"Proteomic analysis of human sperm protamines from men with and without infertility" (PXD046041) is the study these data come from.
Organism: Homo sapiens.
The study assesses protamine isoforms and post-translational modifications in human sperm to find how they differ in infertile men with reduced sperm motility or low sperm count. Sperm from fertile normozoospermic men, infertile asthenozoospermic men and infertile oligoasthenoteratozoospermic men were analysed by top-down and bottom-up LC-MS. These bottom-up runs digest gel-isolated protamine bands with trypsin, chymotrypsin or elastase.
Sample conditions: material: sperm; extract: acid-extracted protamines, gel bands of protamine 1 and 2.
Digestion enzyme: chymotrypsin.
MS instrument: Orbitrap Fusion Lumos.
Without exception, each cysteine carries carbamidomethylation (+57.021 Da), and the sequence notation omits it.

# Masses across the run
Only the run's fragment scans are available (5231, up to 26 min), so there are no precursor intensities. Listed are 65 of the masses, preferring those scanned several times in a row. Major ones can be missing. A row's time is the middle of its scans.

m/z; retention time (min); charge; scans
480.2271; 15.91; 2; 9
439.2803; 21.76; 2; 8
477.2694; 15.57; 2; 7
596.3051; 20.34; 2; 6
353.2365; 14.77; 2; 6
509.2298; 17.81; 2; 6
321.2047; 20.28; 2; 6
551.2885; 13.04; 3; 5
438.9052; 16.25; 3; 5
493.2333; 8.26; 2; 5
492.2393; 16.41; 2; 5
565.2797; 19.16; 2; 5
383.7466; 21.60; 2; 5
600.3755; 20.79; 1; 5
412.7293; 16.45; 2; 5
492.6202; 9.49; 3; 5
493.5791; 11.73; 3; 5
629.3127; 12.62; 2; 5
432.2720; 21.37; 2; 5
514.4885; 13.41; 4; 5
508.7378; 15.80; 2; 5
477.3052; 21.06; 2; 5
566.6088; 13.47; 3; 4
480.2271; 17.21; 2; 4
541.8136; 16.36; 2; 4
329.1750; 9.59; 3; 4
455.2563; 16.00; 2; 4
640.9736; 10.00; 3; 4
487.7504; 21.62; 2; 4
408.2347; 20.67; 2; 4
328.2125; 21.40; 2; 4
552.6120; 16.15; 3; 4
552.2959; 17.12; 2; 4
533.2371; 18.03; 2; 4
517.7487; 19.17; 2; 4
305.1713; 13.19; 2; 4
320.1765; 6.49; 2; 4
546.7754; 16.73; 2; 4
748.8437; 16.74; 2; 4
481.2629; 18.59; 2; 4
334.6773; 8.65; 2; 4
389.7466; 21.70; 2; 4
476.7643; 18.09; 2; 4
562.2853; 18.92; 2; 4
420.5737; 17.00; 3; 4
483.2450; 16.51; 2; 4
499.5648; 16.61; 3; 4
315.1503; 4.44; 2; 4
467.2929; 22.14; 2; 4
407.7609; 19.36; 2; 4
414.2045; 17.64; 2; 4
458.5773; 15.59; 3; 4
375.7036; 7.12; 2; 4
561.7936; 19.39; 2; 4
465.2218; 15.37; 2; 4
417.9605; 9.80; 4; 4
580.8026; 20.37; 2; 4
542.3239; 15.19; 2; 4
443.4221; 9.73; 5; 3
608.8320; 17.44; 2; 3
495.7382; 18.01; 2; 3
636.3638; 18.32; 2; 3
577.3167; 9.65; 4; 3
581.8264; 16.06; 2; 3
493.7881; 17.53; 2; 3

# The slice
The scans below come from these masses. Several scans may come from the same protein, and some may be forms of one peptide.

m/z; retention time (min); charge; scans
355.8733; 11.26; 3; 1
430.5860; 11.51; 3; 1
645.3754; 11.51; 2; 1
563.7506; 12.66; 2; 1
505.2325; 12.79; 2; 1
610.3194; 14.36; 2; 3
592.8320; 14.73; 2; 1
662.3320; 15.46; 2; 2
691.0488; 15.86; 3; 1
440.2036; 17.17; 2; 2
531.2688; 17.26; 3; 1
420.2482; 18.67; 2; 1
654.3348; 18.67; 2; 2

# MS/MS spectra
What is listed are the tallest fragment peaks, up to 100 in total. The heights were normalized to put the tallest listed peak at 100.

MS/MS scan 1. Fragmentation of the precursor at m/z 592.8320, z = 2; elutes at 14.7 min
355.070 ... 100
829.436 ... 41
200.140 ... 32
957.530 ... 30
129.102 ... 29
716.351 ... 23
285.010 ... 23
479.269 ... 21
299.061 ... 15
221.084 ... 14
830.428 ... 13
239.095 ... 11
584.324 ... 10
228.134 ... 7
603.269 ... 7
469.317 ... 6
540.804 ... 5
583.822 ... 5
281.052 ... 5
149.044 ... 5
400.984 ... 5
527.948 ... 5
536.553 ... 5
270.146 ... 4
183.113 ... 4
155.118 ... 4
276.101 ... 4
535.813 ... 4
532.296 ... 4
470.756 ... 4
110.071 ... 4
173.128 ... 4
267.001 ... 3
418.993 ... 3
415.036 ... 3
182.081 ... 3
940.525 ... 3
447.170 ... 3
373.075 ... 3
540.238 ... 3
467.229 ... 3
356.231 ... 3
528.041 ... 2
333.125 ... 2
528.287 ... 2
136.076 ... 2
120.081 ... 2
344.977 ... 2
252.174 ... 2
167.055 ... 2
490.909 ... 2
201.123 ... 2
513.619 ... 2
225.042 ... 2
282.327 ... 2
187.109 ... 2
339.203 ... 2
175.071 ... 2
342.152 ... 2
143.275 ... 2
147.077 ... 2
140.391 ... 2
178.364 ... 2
Fragment annotation: 276.101 (y2); 333.125 (y3); 447.170 (y4); 603.269 (y5); 716.351 (y6); 829.436 (y7); 957.530 (y8); 479.269 (y8(2+)); 535.813 (y9(2+)); 228.134 (b2); 356.231 (b3); 469.317 (b4); 470.756 (y8-NH3(2+)); 339.203 (b3-NH3); 200.140 (a2); 583.822 (prec-H2O(2+)); 584.324 (prec-NH3(2+))
Candidates, best first:
#1 NIKIIRNGPC (prob. 99%)
From: Serine protease inhibitor Kazal-type 2 (SPINK2, P20155)

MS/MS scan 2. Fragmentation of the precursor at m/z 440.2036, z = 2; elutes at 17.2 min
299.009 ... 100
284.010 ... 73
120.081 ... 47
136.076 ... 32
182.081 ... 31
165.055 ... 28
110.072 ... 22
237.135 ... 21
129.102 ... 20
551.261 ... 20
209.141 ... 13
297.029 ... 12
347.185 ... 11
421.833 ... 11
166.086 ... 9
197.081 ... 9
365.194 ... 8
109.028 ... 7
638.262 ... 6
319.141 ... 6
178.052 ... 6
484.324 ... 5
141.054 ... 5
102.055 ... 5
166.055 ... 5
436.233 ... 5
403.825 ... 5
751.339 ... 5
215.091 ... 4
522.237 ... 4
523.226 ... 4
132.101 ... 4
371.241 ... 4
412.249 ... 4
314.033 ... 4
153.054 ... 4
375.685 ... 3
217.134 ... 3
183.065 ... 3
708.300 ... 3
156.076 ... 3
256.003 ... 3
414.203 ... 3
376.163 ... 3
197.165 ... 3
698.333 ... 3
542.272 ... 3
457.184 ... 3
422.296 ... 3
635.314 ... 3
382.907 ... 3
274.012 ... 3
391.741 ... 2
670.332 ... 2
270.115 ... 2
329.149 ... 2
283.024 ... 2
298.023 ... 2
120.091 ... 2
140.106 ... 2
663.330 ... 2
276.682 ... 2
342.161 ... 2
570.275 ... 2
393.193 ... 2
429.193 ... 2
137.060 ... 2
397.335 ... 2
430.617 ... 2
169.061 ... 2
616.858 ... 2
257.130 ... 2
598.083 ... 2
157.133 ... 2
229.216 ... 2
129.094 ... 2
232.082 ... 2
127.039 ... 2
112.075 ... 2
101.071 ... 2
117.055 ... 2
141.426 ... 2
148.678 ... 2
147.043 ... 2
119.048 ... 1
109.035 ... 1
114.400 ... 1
Fragment annotation: 182.081 (y1); 329.149 (y2); 237.135 (b2); 365.194 (b3); 436.233 (b4); 551.261 (b5); 698.333 (b6); 347.185 (b3-H2O); 209.141 (a2); 670.332 (a6); 414.203 (int VQAD); 101.071 (immonium Q); 110.072 (immonium H); 120.081 (immonium F); 136.076 (immonium Y)
Candidates, best first:
#1 HVQADFY (prob. 98%)
From: Cilia- and flagella-associated protein 90 (CFAP90, A4QMS7)

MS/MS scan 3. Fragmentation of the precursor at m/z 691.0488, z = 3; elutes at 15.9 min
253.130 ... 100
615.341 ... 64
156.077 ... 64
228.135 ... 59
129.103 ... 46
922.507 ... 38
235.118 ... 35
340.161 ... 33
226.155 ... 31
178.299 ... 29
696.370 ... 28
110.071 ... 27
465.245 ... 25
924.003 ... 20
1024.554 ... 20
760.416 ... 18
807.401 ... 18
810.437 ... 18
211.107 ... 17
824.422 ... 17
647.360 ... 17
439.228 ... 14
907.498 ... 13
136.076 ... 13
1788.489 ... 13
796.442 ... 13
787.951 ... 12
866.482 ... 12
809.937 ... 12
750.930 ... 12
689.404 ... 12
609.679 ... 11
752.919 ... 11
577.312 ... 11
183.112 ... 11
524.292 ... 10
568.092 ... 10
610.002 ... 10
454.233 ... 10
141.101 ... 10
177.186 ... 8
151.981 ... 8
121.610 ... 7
Fragment annotation: 156.077 (y1); 253.130 (y2); 340.161 (y3); 439.228 (y4); 696.370 (y7); 824.422 (y8); 1024.554 (y10); 809.937 (y15(2+)); 922.507 (y17(2+)); 615.341 (y17(3+)); 228.135 (b2); 524.292 (b9(2+)); 760.416 (b14(2+)); 866.482 (b16(2+)); 235.118 (y2-H2O); 807.401 (y8-NH3); 211.107 (b2-NH3); 226.155 (int PK); 110.071 (immonium H); 810.437 (y15(2+)+i)
Candidates, best first:
#1 INPKKESIHSIQGSIVSPH (prob. 99%)
From: Cilia- and flagella-associated protein 276 (CFAP276, Q5T5A4)

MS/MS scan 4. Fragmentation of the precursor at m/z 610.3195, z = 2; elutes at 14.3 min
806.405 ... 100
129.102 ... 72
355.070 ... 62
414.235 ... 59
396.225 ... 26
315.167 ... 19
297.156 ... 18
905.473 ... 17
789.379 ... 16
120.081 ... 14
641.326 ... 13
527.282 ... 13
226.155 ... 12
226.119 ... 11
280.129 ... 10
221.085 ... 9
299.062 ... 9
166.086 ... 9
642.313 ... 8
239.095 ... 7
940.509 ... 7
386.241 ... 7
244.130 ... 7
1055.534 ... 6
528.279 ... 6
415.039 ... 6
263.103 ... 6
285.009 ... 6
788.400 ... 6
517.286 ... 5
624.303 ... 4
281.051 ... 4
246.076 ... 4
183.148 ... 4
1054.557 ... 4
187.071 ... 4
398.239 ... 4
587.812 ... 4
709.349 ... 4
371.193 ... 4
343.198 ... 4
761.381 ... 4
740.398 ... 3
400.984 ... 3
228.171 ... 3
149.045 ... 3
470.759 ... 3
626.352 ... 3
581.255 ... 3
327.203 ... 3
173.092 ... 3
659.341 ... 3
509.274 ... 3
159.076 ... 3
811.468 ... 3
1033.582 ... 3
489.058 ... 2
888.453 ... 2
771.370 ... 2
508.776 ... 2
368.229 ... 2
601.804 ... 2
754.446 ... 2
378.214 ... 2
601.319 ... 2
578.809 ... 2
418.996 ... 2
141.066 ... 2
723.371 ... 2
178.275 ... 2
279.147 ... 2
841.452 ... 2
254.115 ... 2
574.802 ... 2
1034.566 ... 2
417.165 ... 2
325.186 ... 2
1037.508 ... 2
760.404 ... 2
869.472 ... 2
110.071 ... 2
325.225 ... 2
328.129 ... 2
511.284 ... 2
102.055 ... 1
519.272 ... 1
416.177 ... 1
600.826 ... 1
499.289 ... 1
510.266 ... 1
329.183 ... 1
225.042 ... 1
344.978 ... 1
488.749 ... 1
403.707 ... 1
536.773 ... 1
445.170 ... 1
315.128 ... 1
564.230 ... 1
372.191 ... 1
Fragment annotation: 166.086 (y1); 280.129 (y2); 581.255 (y5); 709.349 (y6); 806.405 (y7); 403.707 (y7(2+)); 905.473 (y8); 517.286 (y9(2+)); 574.802 (y10(2+)); 187.071 (b2); 315.167 (b3); 414.235 (b4); 511.284 (b5); 811.468 (b8); 940.509 (b9); 470.759 (b9(2+)); 1054.557 (b10); 263.103 (y2-NH3); 564.230 (y5-NH3); 788.400 (y7-H2O); 789.379 (y7-NH3); 888.453 (y8-NH3); 508.776 (y9-NH3(2+)); 297.156 (b3-H2O); 396.225 (b4-H2O); 519.272 (b10-NH3(2+)); 159.076 (a2); 386.241 (a4); 601.319 (prec-H2O(2+)); 601.804 (prec-NH3(2+)); 173.092 (int TA); 226.155 (int PK); 228.171 (int KV); 244.130 (int DK); 315.128 (int AEN); 325.225 (int KVP); 327.203 (int PKT); 343.198 (int DKV); 398.239 (int PKTA); 416.177 (int TAEN); 527.282 (int PKTAE); 641.326 (int PKTAEN); 102.055 (immonium E); 120.081 (immonium F)
Candidates, best first:
#1 ADKVPKTAENF (prob. 99%)
From: Peptidyl-prolyl cis-trans isomerase A (PPIA, P62937)

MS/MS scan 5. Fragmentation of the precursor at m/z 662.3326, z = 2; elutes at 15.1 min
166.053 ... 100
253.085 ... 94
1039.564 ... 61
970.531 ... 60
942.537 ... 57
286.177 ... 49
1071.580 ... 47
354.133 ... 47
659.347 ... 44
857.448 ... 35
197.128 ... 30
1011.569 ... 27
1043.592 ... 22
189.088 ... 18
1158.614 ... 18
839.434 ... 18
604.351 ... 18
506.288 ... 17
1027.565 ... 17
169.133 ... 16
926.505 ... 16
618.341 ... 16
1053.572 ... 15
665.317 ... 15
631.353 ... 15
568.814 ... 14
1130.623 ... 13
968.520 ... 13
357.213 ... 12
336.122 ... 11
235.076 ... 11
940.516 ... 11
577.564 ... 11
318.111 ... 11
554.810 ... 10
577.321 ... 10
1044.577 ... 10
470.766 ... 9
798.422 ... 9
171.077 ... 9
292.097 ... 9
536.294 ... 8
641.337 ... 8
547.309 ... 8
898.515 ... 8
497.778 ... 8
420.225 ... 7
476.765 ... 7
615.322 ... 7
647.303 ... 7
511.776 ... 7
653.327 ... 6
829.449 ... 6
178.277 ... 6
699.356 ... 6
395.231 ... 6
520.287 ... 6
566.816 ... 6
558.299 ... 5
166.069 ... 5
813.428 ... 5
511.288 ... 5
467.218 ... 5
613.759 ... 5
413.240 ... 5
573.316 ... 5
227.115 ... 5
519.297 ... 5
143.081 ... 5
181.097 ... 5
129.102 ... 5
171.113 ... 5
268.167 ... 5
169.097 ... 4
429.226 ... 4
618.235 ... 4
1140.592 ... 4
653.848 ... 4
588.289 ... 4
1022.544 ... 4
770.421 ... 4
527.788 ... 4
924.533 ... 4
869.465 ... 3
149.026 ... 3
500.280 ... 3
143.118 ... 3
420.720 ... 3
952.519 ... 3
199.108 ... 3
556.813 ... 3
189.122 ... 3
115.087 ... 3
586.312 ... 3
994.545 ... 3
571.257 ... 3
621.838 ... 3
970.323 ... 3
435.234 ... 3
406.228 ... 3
Fragment annotation: 166.053 (y1); 253.085 (y2); 354.133 (y3); 467.218 (y4); 665.317 (y6); 558.299 (b5); 659.347 (b6); 857.448 (b8); 429.226 (b8(2+)); 970.531 (b9); 1071.580 (b10); 536.294 (b10(2+)); 1158.614 (b11); 189.088 (y2-CH4SO); 235.076 (y2-H2O); 336.122 (y3-H2O); 647.303 (y6-H2O); 227.115 (b2-NH3); 641.337 (b6-H2O); 839.434 (b8-H2O); 420.225 (b8-H2O(2+)); 952.519 (b9-H2O); 476.765 (b9-H2O(2+)); 1053.572 (b10-H2O); 1140.592 (b11-H2O); 631.353 (a6); 829.449 (a8); 942.537 (a9); 1043.592 (a10); 1130.623 (a11); 653.327 (prec-H2O(2+)); 171.113 (int TP-CO); 181.097 (int TP-H2O); 199.108 (int TP); 413.240 (int TPTI)
Candidates, best first:
#1 SRLNSTPTITSM[Oxidation] (prob. 99%)
From: Cilia- and flagella-associated protein 276 (CFAP276, Q5T5A4)

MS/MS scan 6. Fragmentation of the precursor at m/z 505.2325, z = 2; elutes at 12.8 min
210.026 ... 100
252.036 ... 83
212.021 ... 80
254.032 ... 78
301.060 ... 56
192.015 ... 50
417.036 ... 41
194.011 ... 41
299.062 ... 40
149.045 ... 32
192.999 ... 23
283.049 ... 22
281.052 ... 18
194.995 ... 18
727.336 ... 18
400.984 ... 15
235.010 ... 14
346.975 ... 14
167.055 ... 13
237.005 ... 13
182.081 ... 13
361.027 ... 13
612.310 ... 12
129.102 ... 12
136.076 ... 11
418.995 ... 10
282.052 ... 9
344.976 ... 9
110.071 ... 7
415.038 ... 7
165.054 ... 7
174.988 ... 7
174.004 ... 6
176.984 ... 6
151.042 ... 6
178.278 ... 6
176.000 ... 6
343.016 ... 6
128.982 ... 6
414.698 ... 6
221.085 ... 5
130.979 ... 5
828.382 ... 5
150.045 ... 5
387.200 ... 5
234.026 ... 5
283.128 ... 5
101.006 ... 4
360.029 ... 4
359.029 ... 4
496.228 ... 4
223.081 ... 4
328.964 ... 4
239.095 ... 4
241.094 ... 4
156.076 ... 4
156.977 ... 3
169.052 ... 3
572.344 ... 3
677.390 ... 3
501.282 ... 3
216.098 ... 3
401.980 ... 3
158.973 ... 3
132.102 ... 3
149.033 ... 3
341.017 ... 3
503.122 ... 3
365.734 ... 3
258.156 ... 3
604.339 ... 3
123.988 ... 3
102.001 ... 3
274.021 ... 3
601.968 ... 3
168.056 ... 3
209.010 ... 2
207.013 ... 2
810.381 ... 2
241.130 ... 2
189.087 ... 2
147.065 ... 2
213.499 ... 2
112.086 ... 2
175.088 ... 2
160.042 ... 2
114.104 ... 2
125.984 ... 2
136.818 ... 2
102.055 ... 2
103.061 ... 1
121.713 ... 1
Fragment annotation: 182.081 (y1); 283.128 (y2); 258.156 (b2); 387.200 (b3); 612.310 (b5); 727.336 (b6); 828.382 (b7); 414.698 (b7(2+)); 241.130 (b2-NH3); 810.381 (b7-H2O); 496.228 (prec-H2O(2+)); 102.055 (immonium E); 112.086 (immonium R-NH3); 136.076 (immonium Y)
Candidates, best first:
#1 TREPQDTY (prob. 75%)
From: Clusterin (CLU, P10909), if the peptide is right

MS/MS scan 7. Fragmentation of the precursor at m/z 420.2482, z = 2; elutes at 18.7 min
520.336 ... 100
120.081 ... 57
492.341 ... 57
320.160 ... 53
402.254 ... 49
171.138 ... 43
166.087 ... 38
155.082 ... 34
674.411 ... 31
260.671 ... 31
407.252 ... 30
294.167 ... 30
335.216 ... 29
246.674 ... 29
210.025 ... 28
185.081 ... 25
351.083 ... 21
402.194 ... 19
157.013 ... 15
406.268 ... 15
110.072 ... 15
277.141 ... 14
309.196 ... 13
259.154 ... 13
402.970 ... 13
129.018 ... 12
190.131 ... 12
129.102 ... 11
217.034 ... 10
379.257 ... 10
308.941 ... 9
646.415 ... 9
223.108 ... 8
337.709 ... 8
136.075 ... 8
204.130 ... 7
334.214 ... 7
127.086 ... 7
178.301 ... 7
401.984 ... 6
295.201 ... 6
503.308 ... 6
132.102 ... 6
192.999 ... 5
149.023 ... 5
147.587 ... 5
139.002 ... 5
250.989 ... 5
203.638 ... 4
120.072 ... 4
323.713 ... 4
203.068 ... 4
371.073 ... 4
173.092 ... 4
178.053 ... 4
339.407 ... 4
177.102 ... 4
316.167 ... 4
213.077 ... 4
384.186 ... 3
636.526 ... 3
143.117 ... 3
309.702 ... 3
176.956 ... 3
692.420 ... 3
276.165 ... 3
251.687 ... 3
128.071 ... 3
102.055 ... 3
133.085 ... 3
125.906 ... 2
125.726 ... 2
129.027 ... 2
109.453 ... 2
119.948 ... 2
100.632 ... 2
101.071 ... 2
Fragment annotation: 166.087 (y1); 223.108 (y2); 320.160 (y3); 294.167 (b2); 407.252 (b3); 520.336 (b4); 260.671 (b4(2+)); 309.196 (b5(2+)); 674.411 (b6); 337.709 (b6(2+)); 277.141 (b2-NH3); 503.308 (b4-NH3); 379.257 (a3); 492.341 (a4); 646.415 (a6); 127.086 (int PG-CO); 155.082 (int PG); 110.072 (immonium H); 120.081 (immonium F)
Candidates, best first:
#1 HRIIPGF (prob. 98%)
From: Peptidyl-prolyl cis-trans isomerase A (PPIA, P62937) (or a close relative)

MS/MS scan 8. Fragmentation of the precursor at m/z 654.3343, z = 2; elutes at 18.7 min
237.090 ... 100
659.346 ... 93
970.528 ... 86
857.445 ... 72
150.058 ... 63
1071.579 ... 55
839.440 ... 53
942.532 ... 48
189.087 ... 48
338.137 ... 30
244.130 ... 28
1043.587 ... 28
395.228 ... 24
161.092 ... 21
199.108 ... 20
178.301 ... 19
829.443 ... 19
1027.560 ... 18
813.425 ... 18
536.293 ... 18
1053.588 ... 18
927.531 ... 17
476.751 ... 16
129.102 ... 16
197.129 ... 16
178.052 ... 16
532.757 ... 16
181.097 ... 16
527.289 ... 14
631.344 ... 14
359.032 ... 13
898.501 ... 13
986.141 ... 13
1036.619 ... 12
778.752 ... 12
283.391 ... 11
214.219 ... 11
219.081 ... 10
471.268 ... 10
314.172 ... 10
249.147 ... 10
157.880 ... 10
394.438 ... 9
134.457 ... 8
Compared with scan 5, the neutral mass is about 16.00 Da lighter. The peaks in common include that scan's b6, b8, b9, b10 and b10(2+). Shifted by that mass: that scan's y1 to 150.058, y2 to 237.090, y3 to 338.137.
Fragment annotation: 150.058 (y1); 237.090 (y2); 338.137 (y3); 471.268 (b4); 659.346 (b6); 857.445 (b8); 970.528 (b9); 1071.579 (b10); 536.293 (b10(2+)); 219.081 (y2-H2O); 839.440 (b8-H2O); 527.289 (b10-H2O(2+)); 942.532 (a9); 1043.587 (a10); 161.092 (int ST-CO); 181.097 (int TP-H2O); 189.087 (int ST); 199.108 (int TP)
Candidates, best first:
#1 SRLNSTPTITSM (prob. 99%)
From: Cilia- and flagella-associated protein 276 (CFAP276, Q5T5A4)

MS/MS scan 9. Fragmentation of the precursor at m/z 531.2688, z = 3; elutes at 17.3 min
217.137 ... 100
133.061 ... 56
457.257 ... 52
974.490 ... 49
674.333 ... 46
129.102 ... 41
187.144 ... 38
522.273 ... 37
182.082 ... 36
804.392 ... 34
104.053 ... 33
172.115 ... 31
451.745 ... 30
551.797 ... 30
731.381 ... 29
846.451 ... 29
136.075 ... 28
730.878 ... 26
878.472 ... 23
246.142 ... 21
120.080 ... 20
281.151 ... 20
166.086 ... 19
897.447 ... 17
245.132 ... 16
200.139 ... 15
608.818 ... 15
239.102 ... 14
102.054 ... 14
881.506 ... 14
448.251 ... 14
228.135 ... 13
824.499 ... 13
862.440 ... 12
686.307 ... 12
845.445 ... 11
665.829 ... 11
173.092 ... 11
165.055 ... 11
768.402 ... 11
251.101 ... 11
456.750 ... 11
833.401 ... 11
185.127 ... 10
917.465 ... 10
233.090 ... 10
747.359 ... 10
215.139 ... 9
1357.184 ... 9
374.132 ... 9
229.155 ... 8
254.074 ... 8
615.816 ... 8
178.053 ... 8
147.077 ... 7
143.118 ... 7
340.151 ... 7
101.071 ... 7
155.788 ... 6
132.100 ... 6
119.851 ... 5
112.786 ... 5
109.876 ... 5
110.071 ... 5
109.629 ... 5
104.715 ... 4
Fragment annotation: 747.359 (y6); 804.392 (y7); 917.465 (y8); 974.490 (y9); 551.797 (y10(2+)); 608.818 (y11(2+)); 674.333 (y12(2+)); 730.878 (y13(2+)); 245.132 (b2); 845.445 (b8); 665.829 (y12-NH3(2+)); 217.137 (a2); 228.135 (int GLG); 102.054 (immonium E); 104.053 (immonium M); 731.381 (y13(2+)+i)
Candidates, best first:
#1 MIMNKGLGSNERLE (prob. 99%)
From: Protein-glutamine gamma-glutamyltransferase E (TGM3, Q08188)

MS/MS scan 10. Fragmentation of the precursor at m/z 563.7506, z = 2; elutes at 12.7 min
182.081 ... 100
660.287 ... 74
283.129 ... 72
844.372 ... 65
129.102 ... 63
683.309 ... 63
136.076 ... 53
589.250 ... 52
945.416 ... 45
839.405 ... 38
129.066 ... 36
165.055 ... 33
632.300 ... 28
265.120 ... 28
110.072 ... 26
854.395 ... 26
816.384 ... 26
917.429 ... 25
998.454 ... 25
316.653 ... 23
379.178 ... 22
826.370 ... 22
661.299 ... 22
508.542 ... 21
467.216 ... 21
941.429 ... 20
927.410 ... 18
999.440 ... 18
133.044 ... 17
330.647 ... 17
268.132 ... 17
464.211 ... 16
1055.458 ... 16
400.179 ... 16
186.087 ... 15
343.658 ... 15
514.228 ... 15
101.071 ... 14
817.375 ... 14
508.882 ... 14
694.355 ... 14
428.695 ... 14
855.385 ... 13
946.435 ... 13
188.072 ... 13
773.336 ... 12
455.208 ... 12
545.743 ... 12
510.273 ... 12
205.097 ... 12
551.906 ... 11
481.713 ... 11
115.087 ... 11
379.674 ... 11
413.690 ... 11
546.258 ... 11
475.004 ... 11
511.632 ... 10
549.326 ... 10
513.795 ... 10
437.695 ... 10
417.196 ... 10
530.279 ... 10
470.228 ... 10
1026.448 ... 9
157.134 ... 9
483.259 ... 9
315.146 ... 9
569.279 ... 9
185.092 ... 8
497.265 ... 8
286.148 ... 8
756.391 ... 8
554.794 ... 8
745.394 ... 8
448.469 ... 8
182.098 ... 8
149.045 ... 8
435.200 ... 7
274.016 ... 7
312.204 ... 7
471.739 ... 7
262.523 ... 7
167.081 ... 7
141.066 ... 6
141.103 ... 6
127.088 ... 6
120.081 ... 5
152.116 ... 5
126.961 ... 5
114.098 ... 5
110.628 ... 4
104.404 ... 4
Fragment annotation: 182.081 (y1); 283.129 (y2); 467.216 (y4); 694.355 (y6); 854.395 (y7); 941.429 (y8); 998.454 (y9); 1055.458 (y10); 129.066 (b2); 186.087 (b3); 589.250 (b6); 660.287 (b7); 330.647 (b7(2+)); 379.178 (b8(2+)); 844.372 (b9); 945.416 (b10); 265.120 (y2-H2O); 826.370 (b9-H2O); 413.690 (b9-H2O(2+)); 927.410 (b10-H2O); 464.211 (b10-H2O(2+)); 101.071 (a2); 816.384 (a9); 917.429 (a10); 167.081 (int PS-H2O); 185.092 (int PS); 133.044 (immonium C(cam)); 136.076 (immonium Y)
Candidates, best first:
#1 AGGSCRAPSTY (prob. 99%)
From: Keratin, type I cytoskeletal 14 (KRT14, P02533) (or a close relative), a common contaminant

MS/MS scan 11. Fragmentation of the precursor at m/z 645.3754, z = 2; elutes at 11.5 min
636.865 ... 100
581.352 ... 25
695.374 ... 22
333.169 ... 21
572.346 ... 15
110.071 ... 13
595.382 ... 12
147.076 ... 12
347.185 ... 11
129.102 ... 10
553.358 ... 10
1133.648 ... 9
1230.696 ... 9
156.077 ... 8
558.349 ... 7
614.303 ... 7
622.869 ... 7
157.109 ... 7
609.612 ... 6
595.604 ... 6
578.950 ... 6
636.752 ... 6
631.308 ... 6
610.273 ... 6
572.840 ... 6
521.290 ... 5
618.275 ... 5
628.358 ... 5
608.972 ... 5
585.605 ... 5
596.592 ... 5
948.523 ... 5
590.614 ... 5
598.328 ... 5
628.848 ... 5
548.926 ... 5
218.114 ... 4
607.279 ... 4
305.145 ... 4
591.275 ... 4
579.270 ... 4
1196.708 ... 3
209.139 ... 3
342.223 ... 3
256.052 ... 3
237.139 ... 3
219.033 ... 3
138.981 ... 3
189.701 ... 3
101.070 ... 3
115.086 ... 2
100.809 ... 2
Fragment annotation: 147.076 (y1); 218.114 (y2); 305.145 (y3); 598.328 (y6); 695.374 (y7); 948.523 (y9); 1133.648 (y11); 342.223 (b3); 595.382 (b5); 572.346 (b11(2+)); 636.865 (prec-NH3(2+)); 101.070 (immonium Q)
Candidates, best first:
#1 RGKPRPPPVSAQ (prob. 99%)
From: Cilia- and flagella-associated protein 90 (CFAP90, A4QMS7)

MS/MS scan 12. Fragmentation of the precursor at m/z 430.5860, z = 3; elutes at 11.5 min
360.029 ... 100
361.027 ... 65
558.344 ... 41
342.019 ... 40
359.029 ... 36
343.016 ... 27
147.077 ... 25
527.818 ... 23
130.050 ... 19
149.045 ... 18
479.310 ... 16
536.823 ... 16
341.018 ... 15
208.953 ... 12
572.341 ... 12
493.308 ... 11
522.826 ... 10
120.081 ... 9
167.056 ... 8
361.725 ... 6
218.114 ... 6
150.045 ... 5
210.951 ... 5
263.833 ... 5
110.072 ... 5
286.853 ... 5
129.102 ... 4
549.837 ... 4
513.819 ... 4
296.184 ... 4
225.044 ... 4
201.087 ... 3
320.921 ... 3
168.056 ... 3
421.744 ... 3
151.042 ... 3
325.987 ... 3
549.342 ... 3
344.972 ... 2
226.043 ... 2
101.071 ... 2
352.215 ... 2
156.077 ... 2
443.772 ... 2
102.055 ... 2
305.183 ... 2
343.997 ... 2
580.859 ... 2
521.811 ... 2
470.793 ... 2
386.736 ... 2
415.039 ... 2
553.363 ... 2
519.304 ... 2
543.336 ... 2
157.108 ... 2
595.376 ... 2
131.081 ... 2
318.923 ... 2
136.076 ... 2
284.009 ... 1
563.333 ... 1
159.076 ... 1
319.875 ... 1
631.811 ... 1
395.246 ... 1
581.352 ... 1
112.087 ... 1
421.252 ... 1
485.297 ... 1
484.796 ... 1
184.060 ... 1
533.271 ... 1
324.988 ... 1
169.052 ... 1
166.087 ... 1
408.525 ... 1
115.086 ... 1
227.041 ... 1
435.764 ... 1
Same neutral mass as scan 11, in a different charge state and at about the same time. Recurring here: scan 11's b5, b11(2+), y1 and y2.
Fragment annotation: 147.077 (y1); 218.114 (y2); 595.376 (b5); 395.246 (b7(2+)); 443.772 (b8(2+)); 493.308 (b9(2+)); 536.823 (b10(2+)); 572.341 (b11(2+)); 130.050 (y1-NH3); 201.087 (y2-NH3); 386.736 (b7-NH3(2+)); 484.796 (b9-NH3(2+)); 527.818 (b10-H2O(2+)); 563.333 (b11-H2O(2+)); 101.071 (immonium Q); 112.087 (immonium R-NH3); 485.297 (b9-NH3(2+)+i)
Candidates, best first:
#1 RGKPRPPPVSAQ (prob. 99%)
From: Cilia- and flagella-associated protein 90 (CFAP90, A4QMS7)

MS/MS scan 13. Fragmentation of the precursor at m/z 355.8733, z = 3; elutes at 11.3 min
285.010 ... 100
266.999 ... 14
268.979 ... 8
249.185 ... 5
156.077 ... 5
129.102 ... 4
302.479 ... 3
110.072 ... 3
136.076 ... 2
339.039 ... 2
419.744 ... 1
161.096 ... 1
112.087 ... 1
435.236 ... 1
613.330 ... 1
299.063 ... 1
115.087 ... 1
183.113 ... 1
Fragment annotation: 156.077 (y1); 613.330 (y5); 419.744 (y7(2+)); 110.072 (immonium H)
Candidates, best first:
#1 INPKKESIH (prob. 75%)
From: Cilia- and flagella-associated protein 276 (CFAP276, Q5T5A4), if the peptide is right

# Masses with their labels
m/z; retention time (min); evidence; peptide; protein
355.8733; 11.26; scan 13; INPKKESIH (uncertain); CFAP276, if the peptide is right
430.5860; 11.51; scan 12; RGKPRPPPVSAQ; CFAP90
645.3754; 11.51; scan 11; RGKPRPPPVSAQ; CFAP90
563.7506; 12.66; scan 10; AGGSCRAPSTY; KRT14 (or a close relative), a contaminant
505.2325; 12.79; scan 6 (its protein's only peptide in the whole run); TREPQDTY (uncertain); CLU, if the peptide is right (rests on one peptide)
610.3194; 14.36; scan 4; ADKVPKTAENF; PPIA
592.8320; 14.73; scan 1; NIKIIRNGPC; SPINK2
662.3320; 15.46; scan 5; SRLNSTPTITSM[Oxidation]; CFAP276
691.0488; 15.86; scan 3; INPKKESIHSIQGSIVSPH; CFAP276
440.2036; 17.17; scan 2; HVQADFY; CFAP90
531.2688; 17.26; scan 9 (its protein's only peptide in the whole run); MIMNKGLGSNERLE; TGM3 (rests on one peptide)
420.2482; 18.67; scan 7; HRIIPGF; PPIA (or a close relative)
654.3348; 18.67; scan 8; SRLNSTPTITSM; CFAP276

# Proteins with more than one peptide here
- Scans 2, 11 and 12: 2 peptides of Cilia- and flagella-associated protein 90 (CFAP90, A4QMS7). These scans cover residues 14-25 and 122-128 of its 147 residues.
- Scans 3, 5 and 8: 2 peptides of Cilia- and flagella-associated protein 276 (CFAP276, Q5T5A4). These scans cover residues 45-56 and 132-150 of its 169 residues. Scan 13 may belong here too.
- Scans 4 and 7: 2 peptides of Peptidyl-prolyl cis-trans isomerase A (PPIA, P62937). These scans cover residues 26-36 and 54-60 of its 165 residues. 1 of the peptides could also come from a close relative.